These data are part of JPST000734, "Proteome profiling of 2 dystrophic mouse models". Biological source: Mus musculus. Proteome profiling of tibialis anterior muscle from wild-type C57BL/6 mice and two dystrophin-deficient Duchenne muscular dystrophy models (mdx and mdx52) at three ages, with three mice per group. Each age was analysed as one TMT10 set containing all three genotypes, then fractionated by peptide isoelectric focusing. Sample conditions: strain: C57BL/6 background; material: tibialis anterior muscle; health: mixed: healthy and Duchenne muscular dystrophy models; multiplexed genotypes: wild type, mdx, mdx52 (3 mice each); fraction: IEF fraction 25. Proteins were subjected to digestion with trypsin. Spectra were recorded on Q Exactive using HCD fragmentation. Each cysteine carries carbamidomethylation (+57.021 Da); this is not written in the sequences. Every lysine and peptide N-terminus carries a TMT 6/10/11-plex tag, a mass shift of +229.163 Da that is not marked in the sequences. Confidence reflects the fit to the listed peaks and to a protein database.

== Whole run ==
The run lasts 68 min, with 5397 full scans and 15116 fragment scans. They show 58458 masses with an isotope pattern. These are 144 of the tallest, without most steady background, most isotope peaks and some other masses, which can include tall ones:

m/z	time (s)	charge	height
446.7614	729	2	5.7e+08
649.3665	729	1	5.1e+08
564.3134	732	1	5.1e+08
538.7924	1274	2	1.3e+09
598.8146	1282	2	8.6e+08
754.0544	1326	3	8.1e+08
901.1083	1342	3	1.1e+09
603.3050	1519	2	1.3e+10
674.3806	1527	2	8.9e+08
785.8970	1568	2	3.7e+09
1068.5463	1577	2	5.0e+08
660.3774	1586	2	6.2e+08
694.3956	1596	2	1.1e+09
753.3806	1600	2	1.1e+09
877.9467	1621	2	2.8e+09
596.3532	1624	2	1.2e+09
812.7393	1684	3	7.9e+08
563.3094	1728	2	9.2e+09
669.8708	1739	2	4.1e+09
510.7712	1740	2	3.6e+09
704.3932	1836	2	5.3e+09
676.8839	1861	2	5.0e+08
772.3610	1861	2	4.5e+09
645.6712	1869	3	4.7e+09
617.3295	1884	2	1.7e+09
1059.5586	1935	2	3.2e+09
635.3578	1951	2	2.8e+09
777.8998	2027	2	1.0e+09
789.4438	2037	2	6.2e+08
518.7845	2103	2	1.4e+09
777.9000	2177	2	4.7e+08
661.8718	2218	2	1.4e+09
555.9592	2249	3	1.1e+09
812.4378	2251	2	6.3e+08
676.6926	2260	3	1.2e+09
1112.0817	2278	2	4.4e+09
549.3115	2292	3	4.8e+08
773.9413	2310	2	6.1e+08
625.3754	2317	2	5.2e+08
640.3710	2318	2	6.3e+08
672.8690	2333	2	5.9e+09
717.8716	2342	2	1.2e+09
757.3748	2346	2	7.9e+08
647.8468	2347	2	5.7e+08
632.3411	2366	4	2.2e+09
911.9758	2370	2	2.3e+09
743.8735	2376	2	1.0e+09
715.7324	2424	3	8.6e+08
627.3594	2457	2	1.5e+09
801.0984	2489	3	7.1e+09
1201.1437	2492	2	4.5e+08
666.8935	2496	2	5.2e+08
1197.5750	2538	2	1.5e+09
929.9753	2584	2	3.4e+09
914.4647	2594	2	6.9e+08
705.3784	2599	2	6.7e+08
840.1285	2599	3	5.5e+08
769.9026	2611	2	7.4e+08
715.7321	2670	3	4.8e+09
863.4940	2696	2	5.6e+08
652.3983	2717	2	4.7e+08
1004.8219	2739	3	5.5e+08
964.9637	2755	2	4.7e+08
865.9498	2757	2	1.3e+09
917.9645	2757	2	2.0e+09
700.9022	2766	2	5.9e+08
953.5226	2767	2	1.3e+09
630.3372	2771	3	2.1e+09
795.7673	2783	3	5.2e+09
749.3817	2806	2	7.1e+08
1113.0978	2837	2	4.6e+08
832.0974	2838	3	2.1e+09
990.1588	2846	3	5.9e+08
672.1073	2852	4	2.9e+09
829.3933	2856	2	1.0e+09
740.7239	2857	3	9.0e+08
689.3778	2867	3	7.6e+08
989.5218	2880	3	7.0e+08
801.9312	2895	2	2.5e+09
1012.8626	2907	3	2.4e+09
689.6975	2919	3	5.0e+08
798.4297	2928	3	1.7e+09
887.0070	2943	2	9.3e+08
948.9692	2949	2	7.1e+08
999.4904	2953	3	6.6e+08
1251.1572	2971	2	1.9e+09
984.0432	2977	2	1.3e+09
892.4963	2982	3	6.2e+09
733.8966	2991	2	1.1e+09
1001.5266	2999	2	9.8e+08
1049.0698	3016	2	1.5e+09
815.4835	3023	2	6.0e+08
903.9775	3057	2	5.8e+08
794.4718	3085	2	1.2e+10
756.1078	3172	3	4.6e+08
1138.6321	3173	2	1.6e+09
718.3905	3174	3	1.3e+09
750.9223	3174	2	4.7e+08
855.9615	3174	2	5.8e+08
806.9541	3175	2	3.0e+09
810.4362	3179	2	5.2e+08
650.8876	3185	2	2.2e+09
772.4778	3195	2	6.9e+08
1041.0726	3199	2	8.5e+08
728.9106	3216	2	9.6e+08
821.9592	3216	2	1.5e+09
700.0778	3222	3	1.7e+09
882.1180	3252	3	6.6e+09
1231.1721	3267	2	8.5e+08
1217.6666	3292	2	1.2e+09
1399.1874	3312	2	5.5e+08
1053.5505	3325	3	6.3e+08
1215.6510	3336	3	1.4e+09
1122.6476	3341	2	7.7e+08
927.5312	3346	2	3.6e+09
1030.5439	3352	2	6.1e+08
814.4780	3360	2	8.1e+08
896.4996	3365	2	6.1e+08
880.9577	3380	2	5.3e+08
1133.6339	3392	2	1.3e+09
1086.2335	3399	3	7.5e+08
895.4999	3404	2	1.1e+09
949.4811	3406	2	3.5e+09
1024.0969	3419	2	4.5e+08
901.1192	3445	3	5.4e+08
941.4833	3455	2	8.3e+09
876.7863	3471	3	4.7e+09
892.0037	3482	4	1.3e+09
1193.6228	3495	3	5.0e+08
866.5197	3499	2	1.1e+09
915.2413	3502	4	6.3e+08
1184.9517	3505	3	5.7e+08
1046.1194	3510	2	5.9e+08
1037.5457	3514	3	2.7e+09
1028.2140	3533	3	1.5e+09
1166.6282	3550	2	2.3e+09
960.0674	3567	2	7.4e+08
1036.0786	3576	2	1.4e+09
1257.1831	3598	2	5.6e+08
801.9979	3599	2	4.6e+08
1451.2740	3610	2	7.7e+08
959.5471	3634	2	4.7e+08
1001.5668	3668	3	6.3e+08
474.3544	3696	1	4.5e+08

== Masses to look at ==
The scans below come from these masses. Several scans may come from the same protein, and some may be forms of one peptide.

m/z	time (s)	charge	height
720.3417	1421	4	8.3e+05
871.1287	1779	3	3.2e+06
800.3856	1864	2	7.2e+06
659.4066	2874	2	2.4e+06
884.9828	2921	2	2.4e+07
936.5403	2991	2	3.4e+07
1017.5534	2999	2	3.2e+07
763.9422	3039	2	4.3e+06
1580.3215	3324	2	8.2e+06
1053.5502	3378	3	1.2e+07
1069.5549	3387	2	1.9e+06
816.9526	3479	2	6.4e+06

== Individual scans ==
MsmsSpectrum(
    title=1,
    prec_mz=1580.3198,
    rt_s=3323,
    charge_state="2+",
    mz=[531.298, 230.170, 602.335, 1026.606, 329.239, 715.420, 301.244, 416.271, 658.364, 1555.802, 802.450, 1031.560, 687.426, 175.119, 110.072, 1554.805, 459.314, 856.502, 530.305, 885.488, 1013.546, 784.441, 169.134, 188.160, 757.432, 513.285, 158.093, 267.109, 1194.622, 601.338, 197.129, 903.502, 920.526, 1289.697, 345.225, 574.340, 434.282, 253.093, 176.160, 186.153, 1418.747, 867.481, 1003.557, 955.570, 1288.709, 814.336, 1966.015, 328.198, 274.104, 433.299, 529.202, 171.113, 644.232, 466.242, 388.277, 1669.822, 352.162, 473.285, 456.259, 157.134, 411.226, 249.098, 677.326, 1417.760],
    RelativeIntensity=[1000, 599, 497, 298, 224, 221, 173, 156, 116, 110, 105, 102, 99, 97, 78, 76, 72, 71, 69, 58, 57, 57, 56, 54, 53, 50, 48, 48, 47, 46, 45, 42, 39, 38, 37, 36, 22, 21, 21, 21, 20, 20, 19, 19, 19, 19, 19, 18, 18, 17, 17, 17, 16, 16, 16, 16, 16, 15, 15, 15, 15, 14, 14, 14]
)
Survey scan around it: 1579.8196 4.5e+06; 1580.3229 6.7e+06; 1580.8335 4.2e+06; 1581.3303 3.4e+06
Labelled peaks: immonium H = 110.07 | y1-NH3 = 158.09 | int(PV-CO) = 169.13 | int(AV) = 171.11 | y1 = 175.12 | int(PV) = 197.13 | intact tag = 230.17 | int(HE-H2O) = 249.10 | int(DH) = 253.09 | int(HE) = 267.11 | int(SDA) = 274.10 | a1 = 301.24 | y3-NH3 = 328.20 | b1 = 329.24 | y3 = 345.23 | int(VDH) = 352.16 | a2 = 388.28 | int(PVVD) = 411.23 | b2 = 416.27 | y5-NH3 = 456.26 | y5 = 473.29 | b3-H2O = 513.29 | int(DHEF) = 529.20 | y6 = 530.31 | b3 = 531.30 | a4 = 574.34 | y7 = 601.34 | b4 = 602.34 | y8 = 658.36 | int(PVVDHE) = 677.33 | a5 = 687.43 | b5 = 715.42 | y9 = 757.43 | b6-H2O = 784.44 | b6 = 802.45 | y10 = 856.50 | b7-H2O = 885.49 | b7 = 903.50 | y11 = 955.57 | a8 = 1003.56 | b8-H2O = 1013.55 | y12 = 1026.61 | b8 = 1031.56 | b9 = 1194.62 | y14 = 1288.71 | y16 = 1554.81 | y16 isotope = 1555.80 | y17 = 1669.82
Top hit: VSDAISTQYPVVDHEFDAVVVGAGGAGLR as its M+1 isotope
Match confidence: firm, 99%
Other possibilities: none in contention
Source protein: Succinate dehydrogenase [ubiquinone] flavoprotein subunit, mitochondrial (Sdha, Q8K2B3)

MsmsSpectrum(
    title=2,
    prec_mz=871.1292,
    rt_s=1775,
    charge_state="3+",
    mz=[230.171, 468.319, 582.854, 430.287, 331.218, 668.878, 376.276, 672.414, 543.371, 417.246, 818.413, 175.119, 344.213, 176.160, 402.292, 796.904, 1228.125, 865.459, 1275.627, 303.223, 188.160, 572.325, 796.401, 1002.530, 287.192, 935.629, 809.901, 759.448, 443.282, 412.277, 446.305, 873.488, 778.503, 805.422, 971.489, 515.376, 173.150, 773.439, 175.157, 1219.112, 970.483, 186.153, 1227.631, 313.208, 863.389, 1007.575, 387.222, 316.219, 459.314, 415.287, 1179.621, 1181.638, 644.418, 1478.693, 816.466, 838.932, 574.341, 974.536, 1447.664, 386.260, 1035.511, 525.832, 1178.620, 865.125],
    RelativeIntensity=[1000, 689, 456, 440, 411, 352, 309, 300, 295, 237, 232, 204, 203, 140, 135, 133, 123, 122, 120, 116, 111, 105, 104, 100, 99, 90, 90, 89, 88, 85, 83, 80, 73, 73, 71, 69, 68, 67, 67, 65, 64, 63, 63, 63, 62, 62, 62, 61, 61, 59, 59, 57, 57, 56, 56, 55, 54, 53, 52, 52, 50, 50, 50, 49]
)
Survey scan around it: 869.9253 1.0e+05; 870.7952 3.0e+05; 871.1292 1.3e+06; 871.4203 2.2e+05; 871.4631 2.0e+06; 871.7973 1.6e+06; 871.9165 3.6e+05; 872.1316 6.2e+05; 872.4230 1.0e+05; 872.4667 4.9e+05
Labelled peaks: intact tag = 230.17 | a1 = 303.22 | b1 = 331.22 | y1 = 376.28 | a2 = 402.29 | b2-H2O = 412.28 | b2 = 430.29 | y4-H2O(2+) = 459.31 | y4(2+) = 468.32 | a3 = 515.38 | y5(2+) = 525.83 | b3 = 543.37 | y6-NH3(2+) = 574.34 | y6(2+) = 582.85 | a4 = 644.42 | y8(2+) = 668.88 | b4 = 672.41 | b5 = 759.45 | y11(2+) = 805.42 | b6 = 816.47 | precursor-H2O(3+) = 865.13 | precursor-NH3(3+) = 865.46 | b7 = 873.49 | y4 = 935.63 | y15(2+) = 970.48 | a8 = 974.54 | b8 = 1002.53 | b11 = 1275.63 | b13 = 1447.66
Top hit: TVLESGGETGDGDNDTTKK
Match confidence: firm, 99%
Other possibilities: none in contention
Source protein: H/ACA ribonucleoprotein complex subunit DKC1 (Dkc1, Q9ESX5)

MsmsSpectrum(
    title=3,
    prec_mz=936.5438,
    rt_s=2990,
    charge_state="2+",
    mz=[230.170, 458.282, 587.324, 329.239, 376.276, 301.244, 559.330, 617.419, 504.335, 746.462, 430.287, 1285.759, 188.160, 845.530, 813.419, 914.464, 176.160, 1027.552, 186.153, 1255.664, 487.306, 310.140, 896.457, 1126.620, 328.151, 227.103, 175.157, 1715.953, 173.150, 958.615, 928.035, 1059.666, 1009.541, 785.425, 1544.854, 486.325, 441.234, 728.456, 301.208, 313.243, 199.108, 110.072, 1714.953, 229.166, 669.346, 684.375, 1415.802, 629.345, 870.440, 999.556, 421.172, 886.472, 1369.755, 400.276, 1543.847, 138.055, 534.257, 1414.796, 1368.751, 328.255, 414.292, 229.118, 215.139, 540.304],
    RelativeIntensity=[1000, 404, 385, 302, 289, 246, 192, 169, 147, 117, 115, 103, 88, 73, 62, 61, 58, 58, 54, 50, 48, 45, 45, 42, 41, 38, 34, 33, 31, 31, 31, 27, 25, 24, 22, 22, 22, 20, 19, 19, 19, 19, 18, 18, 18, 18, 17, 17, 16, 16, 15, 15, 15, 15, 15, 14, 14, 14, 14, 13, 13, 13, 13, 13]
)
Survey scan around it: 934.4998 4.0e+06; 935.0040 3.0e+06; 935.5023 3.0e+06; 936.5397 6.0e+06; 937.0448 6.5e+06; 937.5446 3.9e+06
Labelled peaks: int(EP-CO) = 199.11 | int(TL) = 215.14 | int(EP) = 227.10 | int(VE) = 229.12 | intact tag = 230.17 | a1 = 301.24 | int(PET-H2O) = 310.14 | int(PET) = 328.15 | b1 = 329.24 | y1 = 376.28 | a2 = 430.29 | int(PETL) = 441.23 | b2 = 458.28 | y2-H2O = 486.33 | y2-NH3 = 487.31 | y2 = 504.34 | int(PETLV) = 540.30 | a3 = 559.33 | b3 = 587.32 | y3 = 617.42 | int(PETLVE) = 669.35 | b4 = 684.38 | y4-H2O = 728.46 | y4 = 746.46 | a5 = 785.43 | b5 = 813.42 | y5 = 845.53 | a6 = 886.47 | b6-H2O = 896.46 | b6 = 914.46 | precursor-NH3(2+) = 928.04 | y6 = 958.62 | a7 = 999.56 | b7-H2O = 1009.54 | b7 = 1027.55 | y7 = 1059.67 | b8 = 1126.62 | b9 = 1255.66 | y9 = 1285.76 | b10 = 1368.75 | b10 isotope = 1369.76 | y10 = 1414.80 | y10 isotope = 1415.80 | y11 = 1543.85 | y11 isotope = 1544.85
Top hit: VEEPETLVELQK
Match confidence: firm, 99%
Other possibilities: none in contention
Source protein: ATP synthase mitochondrial F1 complex assembly factor 2 (Atpaf2, Q91YY4)

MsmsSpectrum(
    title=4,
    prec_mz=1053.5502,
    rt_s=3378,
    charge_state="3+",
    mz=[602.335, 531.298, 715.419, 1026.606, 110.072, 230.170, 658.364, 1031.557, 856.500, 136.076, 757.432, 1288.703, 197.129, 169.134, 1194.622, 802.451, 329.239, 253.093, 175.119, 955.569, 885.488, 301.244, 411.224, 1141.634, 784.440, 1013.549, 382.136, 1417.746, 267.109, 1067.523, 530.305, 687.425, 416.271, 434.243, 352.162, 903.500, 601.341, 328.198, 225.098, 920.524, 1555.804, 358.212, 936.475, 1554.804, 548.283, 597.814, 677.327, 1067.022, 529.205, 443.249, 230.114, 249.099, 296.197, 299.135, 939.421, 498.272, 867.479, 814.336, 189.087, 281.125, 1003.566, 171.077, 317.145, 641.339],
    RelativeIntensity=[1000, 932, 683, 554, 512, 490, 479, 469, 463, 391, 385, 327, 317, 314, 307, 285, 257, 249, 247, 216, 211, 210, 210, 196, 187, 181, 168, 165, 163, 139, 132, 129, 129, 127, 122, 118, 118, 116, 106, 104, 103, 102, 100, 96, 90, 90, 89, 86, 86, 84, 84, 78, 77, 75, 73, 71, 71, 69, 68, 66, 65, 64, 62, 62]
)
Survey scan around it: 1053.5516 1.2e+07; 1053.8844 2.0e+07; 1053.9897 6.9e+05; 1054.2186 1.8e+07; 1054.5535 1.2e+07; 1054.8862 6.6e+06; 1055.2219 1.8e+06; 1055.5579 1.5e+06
Labelled peaks: immonium H = 110.07 | immonium Y = 136.08 | int(PV-CO) = 169.13 | int(ST-H2O) = 171.08 | y1 = 175.12 | int(ST) = 189.09 | int(PV) = 197.13 | int(DH-CO) = 225.10 | int(TQ) = 230.11 | intact tag = 230.17 | int(HE-H2O) = 249.10 | int(DH) = 253.09 | int(HE) = 267.11 | int(PVV) = 296.20 | int(STQ-H2O) = 299.14 | a1 = 301.24 | int(STQ) = 317.15 | y3-NH3 = 328.20 | b1 = 329.24 | int(VDH) = 352.16 | int(DHE) = 382.14 | int(PVVD) = 411.22 | b2 = 416.27 | int(DHEF) = 529.21 | y6 = 530.31 | b3 = 531.30 | int(PVVDH) = 548.28 | y7 = 601.34 | b4 = 602.34 | y8-NH3 = 641.34 | y8 = 658.36 | int(PVVDHE) = 677.33 | a5 = 687.43 | b5 = 715.42 | y9 = 757.43 | b6-H2O = 784.44 | b6 = 802.45 | y10 = 856.50 | b7-H2O = 885.49 | b7 = 903.50 | y11 = 955.57 | a8 = 1003.57 | b8-H2O = 1013.55 | y12 = 1026.61 | b8 = 1031.56 | b17(2+) = 1067.02 | b17(2+) isotope = 1067.52 | y13 = 1141.63 | b9 = 1194.62 | y14 = 1288.70 | y15 = 1417.75 | y16 = 1554.80 | y16 isotope = 1555.80
Top hit: VSDAISTQYPVVDHEFDAVVVGAGGAGLR
Match confidence: firm, 99%
Other possibilities: none in contention
Source protein: Succinate dehydrogenase [ubiquinone] flavoprotein subunit, mitochondrial (Sdha, Q8K2B3)

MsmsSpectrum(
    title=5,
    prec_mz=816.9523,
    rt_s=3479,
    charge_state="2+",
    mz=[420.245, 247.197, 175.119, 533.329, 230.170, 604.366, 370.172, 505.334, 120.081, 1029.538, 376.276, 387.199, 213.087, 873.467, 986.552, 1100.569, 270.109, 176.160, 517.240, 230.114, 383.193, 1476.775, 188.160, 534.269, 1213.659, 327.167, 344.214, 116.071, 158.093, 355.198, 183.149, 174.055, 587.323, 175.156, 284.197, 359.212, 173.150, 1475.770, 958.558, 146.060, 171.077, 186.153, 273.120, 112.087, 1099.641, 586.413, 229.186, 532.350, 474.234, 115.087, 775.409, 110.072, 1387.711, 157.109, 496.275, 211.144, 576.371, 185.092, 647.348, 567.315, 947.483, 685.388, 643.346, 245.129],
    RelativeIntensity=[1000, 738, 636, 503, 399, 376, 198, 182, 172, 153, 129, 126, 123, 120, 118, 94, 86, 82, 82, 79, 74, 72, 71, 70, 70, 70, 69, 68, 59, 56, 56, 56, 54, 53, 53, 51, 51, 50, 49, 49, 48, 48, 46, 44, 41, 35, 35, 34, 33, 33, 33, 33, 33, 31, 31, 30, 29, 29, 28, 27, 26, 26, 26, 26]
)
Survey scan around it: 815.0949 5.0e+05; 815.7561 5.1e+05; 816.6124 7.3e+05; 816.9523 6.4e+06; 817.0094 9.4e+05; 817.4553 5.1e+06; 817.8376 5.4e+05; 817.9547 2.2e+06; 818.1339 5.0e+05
Labelled peaks: immonium R-NH3 = 112.09 | immonium F = 120.08 | y1-H2O = 157.11 | y1-NH3 = 158.09 | y1 = 175.12 | int(PD-CO) = 185.09 | int(PD) = 213.09 | intact tag = 230.17 | int(FP) = 245.13 | int(PDG) = 270.11 | y2-NH3 = 273.12 | int(GLI) = 284.20 | y3-NH3 = 370.17 | int(PDGL) = 383.19 | y3 = 387.20 | b1 = 420.25 | int(PDGLI) = 496.28 | a2 = 505.33 | y4-NH3 = 517.24 | b2 = 533.33 | y4 = 534.27 | a3 = 576.37 | b3 = 604.37 | int(PDGLIF) = 643.35 | y5 = 647.35 | b6 = 873.47 | a7 = 958.56 | b7 = 986.55 | y9 = 1029.54 | b8 = 1099.64 | y10 = 1100.57 | y11 = 1213.66
Top hit: W(kyn)LAPDGLIFPDR
Match confidence: good, 90%
Other possibilities: none in contention
Source protein: Protein arginine N-methyltransferase 1 (Prmt1, Q9JIF0)

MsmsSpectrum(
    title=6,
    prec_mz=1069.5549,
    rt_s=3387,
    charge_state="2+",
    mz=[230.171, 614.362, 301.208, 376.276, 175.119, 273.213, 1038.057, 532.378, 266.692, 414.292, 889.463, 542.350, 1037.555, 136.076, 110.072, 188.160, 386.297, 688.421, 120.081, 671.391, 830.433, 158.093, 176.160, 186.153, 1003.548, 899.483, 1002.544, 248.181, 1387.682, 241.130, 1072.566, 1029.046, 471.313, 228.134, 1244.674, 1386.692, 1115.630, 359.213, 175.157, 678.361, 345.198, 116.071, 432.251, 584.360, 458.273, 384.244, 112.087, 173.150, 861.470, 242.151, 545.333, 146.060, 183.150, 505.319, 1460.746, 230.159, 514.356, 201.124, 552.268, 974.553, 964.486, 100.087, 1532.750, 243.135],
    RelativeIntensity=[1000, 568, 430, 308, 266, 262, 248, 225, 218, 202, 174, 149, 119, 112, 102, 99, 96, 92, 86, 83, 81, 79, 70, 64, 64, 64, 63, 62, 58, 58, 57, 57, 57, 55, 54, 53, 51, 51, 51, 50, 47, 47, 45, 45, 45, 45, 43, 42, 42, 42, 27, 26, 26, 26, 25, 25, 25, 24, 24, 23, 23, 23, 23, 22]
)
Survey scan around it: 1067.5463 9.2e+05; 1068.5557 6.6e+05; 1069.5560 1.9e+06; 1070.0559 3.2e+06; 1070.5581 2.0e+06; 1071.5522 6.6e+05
Labelled peaks: immonium R-NH3 = 112.09 | y1-NH3 = 158.09 | y1 = 175.12 | intact tag = 230.17 | a1 = 273.21 | b1 = 301.21 | a2 = 386.30 | b2 = 414.29 | y4-CH4SO = 458.27 | a3 = 514.36 | b3 = 542.35 | y6-CH4SO = 614.36 | b4 = 671.39 | y6 = 678.36 | y8-CH4SO = 830.43 | a5 = 861.47 | b5 = 889.46 | a6 = 974.55 | b6 = 1002.54 | b6 isotope = 1003.55 | precursor-CH4SO(2+) = 1037.56 | precursor-CH4SO(2+) isotope = 1038.06 | y10-CH4SO = 1072.57 | b7 = 1115.63 | b8 = 1244.67 | b10 = 1460.75 | y13-CH4SO = 1532.75
Top hit: ALQEW(diox)ILETDGVSLM(ox)R
Match confidence: good, 90%
Other possibilities: none in contention
Source protein: DNA-directed RNA polymerase II subunit RPB1 (Polr2a, P08775)

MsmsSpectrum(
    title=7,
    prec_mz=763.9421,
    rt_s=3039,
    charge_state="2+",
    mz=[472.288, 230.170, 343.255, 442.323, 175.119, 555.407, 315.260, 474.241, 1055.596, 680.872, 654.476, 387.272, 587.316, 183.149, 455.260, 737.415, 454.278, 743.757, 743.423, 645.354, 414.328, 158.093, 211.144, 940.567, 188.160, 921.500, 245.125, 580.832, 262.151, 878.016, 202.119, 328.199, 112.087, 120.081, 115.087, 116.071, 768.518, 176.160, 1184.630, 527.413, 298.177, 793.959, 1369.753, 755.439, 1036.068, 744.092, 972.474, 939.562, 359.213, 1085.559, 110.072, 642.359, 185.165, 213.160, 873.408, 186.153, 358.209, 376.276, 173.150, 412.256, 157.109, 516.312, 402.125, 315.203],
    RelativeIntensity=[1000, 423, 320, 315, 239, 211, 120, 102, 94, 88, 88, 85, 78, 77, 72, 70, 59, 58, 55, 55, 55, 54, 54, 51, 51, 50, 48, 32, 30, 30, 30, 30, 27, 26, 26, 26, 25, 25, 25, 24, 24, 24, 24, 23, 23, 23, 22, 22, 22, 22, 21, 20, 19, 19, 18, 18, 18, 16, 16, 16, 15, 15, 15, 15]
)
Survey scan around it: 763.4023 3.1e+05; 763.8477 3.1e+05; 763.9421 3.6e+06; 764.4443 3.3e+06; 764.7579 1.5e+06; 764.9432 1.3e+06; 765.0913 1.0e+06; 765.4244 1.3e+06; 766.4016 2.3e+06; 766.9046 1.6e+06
Labelled peaks: immonium R-NH3 = 112.09 | y1-H2O = 157.11 | y1-NH3 = 158.09 | y1 = 175.12 | int(PL-CO) = 183.15 | int(VI-CO) = 185.17 | int(PL) = 211.14 | int(VI) = 213.16 | intact tag = 230.17 | y2-NH3 = 245.13 | y2 = 262.15 | int(PLS) = 298.18 | a1 = 315.26 | b1 = 343.26 | y3-NH3 = 358.21 | int(NGDD) = 402.13 | a2 = 414.33 | b2 = 442.32 | y4-H2O = 454.28 | y4-NH3 = 455.26 | y4 = 472.29 | a3 = 527.41 | b3 = 555.41 | y5 = 587.32 | b4 = 654.48 | b5 = 768.52 | y8 = 873.41 | b7 = 940.57 | y9 = 972.47 | b8 = 1055.60 | y10 = 1085.56 | y11 = 1184.63
Top hit: LVIVNGDDPLSR
Match confidence: firm, 99%
Other possibilities: none in contention
Source protein: DNA-directed RNA polymerase II subunit RPB1 (Polr2a, P08775)

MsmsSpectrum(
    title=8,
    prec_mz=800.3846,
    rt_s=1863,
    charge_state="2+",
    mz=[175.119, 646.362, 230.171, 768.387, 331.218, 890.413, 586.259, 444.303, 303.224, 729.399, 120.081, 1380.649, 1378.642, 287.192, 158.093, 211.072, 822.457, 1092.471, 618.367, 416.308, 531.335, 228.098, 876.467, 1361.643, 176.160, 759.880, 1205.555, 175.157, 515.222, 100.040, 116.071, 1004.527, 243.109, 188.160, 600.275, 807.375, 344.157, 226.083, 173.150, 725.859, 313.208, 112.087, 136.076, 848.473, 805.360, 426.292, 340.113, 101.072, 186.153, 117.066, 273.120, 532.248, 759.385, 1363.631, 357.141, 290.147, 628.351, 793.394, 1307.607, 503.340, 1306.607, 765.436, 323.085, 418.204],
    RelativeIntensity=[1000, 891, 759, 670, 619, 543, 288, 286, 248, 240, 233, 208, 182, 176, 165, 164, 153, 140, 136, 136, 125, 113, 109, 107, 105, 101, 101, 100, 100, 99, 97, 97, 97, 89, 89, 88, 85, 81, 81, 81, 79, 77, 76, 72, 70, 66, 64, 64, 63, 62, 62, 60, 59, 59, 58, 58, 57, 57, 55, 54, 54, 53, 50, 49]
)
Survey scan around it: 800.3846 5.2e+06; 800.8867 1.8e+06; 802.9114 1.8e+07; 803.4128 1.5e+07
Labelled peaks: immonium Q = 101.07 | immonium R-NH3 = 112.09 | immonium F = 120.08 | y1-NH3 = 158.09 | y1 = 175.12 | intact tag = 230.17 | int(QN) = 243.11 | y2-NH3 = 273.12 | y2 = 290.15 | a1 = 303.22 | b1 = 331.22 | a2 = 416.31 | y3 = 418.20 | b2-H2O = 426.29 | b2 = 444.30 | a3 = 503.34 | y4-NH3 = 515.22 | b3 = 531.34 | y4 = 532.25 | a4 = 618.37 | b4-H2O = 628.35 | b4 = 646.36 | b5-CH4SO = 729.40 | precursor-CH4SO(2+) = 768.39 | b5 = 793.39 | y6 = 807.38 | b6-CH4SO = 876.47 | y7-CH4SO = 890.41 | b7-CH4SO = 1004.53 | y9-CH4SO = 1092.47 | y10-CH4SO = 1205.56
Top hit: TISDM(ox)FQNQDR
Match confidence: firm, 99%
Other possibilities: none in contention
Source protein: Peptidyl-prolyl cis-trans isomerase FKBP10 (Fkbp10, Q61576)

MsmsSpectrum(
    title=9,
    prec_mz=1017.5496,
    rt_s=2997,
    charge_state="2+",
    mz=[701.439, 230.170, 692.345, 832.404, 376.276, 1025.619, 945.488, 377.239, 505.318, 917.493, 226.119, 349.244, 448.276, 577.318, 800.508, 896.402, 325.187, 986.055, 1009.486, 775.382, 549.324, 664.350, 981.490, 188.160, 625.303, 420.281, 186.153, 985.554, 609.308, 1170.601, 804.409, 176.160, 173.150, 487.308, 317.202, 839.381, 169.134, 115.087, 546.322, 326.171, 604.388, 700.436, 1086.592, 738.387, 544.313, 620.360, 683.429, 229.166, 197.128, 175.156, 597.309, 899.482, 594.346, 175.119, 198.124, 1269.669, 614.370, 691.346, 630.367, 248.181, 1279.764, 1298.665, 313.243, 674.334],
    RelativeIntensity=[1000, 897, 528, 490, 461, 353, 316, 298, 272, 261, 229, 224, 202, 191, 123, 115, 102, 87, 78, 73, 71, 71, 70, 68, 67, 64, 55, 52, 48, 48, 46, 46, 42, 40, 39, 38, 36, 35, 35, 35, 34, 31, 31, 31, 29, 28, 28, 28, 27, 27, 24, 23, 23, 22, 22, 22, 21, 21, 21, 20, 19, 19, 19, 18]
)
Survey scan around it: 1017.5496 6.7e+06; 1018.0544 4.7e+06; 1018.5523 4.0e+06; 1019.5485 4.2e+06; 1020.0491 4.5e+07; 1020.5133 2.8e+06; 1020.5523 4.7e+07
Labelled peaks: int(VP-CO) = 169.13 | int(VP) = 197.13 | int(PQ-CO) = 198.12 | int(PQ) = 226.12 | intact tag = 230.17 | int(PQV) = 325.19 | int(PVE) = 326.17 | a1 = 349.24 | y1 = 376.28 | b1 = 377.24 | a2 = 420.28 | b2 = 448.28 | y2-H2O = 487.31 | y2 = 505.32 | a3 = 549.32 | b3 = 577.32 | y3 = 604.39 | a4 = 664.35 | b4-H2O = 674.33 | y4-H2O = 683.43 | b4 = 692.35 | y4 = 701.44 | b5-CH4SO = 775.38 | y5 = 800.51 | b6-CH4SO = 832.40 | b5 = 839.38 | b6 = 896.40 | b7-CH4SO = 945.49 | a7 = 981.49 | precursor-CH4SO(2+) = 985.55 | precursor-CH4SO(2+) isotope = 986.06 | b7 = 1009.49 | y7 = 1025.62 | b9-CH4SO = 1170.60 | b10-CH4SO = 1269.67
Top hit: FAEDM(ox)GIPQVPVEK
Match confidence: firm, 99%
Other possibilities: none in contention
Source protein: Isoaspartyl peptidase/L-asparaginase (Asrgl1, Q8C0M9)

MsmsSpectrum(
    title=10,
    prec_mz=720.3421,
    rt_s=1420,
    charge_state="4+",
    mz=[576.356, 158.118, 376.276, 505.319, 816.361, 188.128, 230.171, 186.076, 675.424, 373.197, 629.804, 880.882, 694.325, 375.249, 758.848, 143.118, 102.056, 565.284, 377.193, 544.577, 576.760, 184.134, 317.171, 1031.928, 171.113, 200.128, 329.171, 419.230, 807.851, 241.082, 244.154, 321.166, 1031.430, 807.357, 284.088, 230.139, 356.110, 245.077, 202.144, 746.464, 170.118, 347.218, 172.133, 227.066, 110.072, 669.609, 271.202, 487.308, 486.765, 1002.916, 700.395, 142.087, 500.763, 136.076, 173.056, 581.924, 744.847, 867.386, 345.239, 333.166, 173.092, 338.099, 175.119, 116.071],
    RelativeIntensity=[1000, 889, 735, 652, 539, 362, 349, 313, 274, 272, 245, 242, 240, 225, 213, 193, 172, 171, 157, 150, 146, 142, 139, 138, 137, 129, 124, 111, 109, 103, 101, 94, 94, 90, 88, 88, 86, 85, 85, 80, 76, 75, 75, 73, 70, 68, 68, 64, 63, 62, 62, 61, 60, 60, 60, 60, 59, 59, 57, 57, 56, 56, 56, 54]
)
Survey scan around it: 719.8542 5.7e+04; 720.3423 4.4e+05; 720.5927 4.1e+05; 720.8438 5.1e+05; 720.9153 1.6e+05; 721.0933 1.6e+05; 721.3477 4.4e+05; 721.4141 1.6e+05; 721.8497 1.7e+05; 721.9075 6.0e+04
Labelled peaks: immonium E = 102.06 | immonium H = 110.07 | immonium Y = 136.08 | int(AV-CO) = 143.12 | int(AV) = 171.11 | int(DG) = 173.06 | int(ED-H2O) = 227.07 | intact tag = 230.17 | int(ED) = 245.08 | y1 = 376.28 | b7(3+) = 377.19 | b5(2+) = 419.23 | y8-NH3(2+) = 486.77 | y2-H2O = 487.31 | b6(2+) = 500.76 | y2 = 505.32 | b11(3+) = 544.58 | b7(2+) = 565.28 | y3 = 576.36 | b8(2+) = 629.80 | y4 = 675.42 | b9(2+) = 694.33 | b4 = 700.40 | y5 = 746.46 | b10(2+) = 758.85 | b11-H2O(2+) = 807.36 | b11-NH3(2+) = 807.85 | b11(2+) = 816.36 | b12(2+) = 880.88 | b14(2+) = 1002.92 | b15(2+) = 1031.43 | b15(2+) isotope = 1031.93
Top hit: GRQEHYEEEEDEEDGAAVAEK
Match confidence: firm, 99%
Other possibilities: none in contention
Source protein: Golgi integral membrane protein 4 (Golim4, Q8BXA1)

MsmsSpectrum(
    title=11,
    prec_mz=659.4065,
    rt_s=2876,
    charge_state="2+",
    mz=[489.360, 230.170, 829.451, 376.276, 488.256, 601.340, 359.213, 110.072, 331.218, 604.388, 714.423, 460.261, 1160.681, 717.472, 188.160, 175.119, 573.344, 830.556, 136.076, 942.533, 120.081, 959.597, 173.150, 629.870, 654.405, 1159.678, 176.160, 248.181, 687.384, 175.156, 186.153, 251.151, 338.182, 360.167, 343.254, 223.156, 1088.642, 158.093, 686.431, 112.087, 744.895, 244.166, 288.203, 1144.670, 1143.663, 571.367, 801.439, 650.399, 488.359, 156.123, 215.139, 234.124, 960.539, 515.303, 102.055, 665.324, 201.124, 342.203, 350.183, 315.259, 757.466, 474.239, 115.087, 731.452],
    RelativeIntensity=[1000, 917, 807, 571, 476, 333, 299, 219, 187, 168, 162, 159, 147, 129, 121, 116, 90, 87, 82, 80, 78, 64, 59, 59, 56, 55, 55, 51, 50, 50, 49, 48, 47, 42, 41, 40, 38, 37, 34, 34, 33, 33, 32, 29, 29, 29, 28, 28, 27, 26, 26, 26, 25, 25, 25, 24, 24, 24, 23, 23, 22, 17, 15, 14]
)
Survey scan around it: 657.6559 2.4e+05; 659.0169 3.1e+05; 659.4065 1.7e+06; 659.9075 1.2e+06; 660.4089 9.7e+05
Labelled peaks: immonium E = 102.06 | intact tag = 230.17 | a1 = 331.22 | int(LLD) = 342.20 | b1 = 359.21 | y1 = 376.28 | a2 = 460.26 | b2 = 488.26 | y2 = 489.36 | a3 = 573.34 | b3 = 601.34 | y3 = 604.39 | precursor-H2O(2+) = 650.40 | a4 = 686.43 | b4 = 714.42 | y4 = 717.47 | b5 = 829.45 | y5 = 830.56 | b6 = 942.53 | y6 = 959.60
Top hit: EELLDIK
Match confidence: speculative, 30%
Other possibilities: EELIDLK [speculative, 30%]; EELLDLK [speculative, 30%]
I/L variants: identical fragment masses.
Source protein: Eukaryotic translation initiation factor 4E transporter (Eif4enif1, Q9EST3) (or a close relative)

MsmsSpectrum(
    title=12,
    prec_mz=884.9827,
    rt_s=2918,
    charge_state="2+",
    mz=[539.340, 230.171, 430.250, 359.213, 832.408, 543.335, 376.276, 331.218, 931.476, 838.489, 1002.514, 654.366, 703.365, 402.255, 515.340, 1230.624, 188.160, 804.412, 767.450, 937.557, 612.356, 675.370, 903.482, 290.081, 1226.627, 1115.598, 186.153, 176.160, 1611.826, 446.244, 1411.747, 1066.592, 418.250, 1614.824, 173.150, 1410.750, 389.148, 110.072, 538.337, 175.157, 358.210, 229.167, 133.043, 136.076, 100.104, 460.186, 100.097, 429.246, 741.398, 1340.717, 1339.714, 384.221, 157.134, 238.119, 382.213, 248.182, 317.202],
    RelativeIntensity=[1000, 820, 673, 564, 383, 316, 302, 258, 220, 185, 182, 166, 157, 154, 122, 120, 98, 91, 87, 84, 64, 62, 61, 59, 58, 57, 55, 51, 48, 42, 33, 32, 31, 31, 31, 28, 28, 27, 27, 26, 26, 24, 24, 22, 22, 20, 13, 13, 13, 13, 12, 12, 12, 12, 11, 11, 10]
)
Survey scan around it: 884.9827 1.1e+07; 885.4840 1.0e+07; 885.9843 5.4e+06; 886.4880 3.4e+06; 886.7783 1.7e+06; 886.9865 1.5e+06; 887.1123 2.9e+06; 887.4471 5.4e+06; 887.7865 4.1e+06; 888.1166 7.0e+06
Labelled peaks: immonium C(cam) = 133.04 | immonium Y = 136.08 | intact tag = 230.17 | int(CE) = 290.08 | a1 = 331.22 | b1 = 359.21 | y1 = 376.28 | int(CEV) = 389.15 | a2 = 402.26 | b2 = 430.25 | int(CEVA) = 460.19 | a3 = 515.34 | y2 = 539.34 | b3 = 543.34 | y3 = 654.37 | a4 = 675.37 | b4 = 703.37 | y4 = 767.45 | a5 = 804.41 | b5 = 832.41 | y5 = 838.49 | a6 = 903.48 | b6 = 931.48 | y6 = 937.56 | b7 = 1002.51 | y7 = 1066.59 | b8 = 1115.60 | y8 = 1226.63 | b9 = 1230.62 | y9 = 1339.71 | y9 isotope = 1340.72 | y10 = 1410.75 | y10 isotope = 1411.75
Top hit: EAICEVALDYK
Match confidence: firm, 99%
Other possibilities: none in contention
Source protein: Spectrin beta chain, non-erythrocytic 1 (Sptbn1, Q62261)

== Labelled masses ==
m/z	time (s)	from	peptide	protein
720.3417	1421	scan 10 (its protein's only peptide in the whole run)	GRQEHYEEEEDEEDGAAVAEK	Golim4 (rests on one peptide)
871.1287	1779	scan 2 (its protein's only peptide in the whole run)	TVLESGGETGDGDNDTTKK	Dkc1 (rests on one peptide)
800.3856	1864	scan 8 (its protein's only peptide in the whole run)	TISDM(ox)FQNQDR	Fkbp10 (rests on one peptide)
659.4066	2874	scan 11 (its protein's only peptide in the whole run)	EELLDIK (I or L uncertain)	Eif4enif1 (or a close relative) (rests on one peptide)
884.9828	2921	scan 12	EAICEVALDYK	Sptbn1
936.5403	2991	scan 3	VEEPETLVELQK	Atpaf2
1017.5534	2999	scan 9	FAEDM(ox)GIPQVPVEK	Asrgl1
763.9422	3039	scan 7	LVIVNGDDPLSR	Polr2a
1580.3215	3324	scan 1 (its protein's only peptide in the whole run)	VSDAISTQYPVVDHEFDAVVVGAGGAGLR as its M+1 isotope	Sdha (rests on one peptide)
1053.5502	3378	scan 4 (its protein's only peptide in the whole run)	VSDAISTQYPVVDHEFDAVVVGAGGAGLR	Sdha (rests on one peptide)
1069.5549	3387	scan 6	ALQEW(diox)ILETDGVSLM(ox)R	Polr2a
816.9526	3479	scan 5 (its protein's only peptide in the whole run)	W(kyn)LAPDGLIFPDR	Prmt1 (rests on one peptide)

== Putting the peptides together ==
- Scans 6 and 7: 2 peptides of DNA-directed RNA polymerase II subunit RPB1 (Polr2a, P08775). These scans cover residues 1020-1031 and 1330-1345 of its 1970 residues.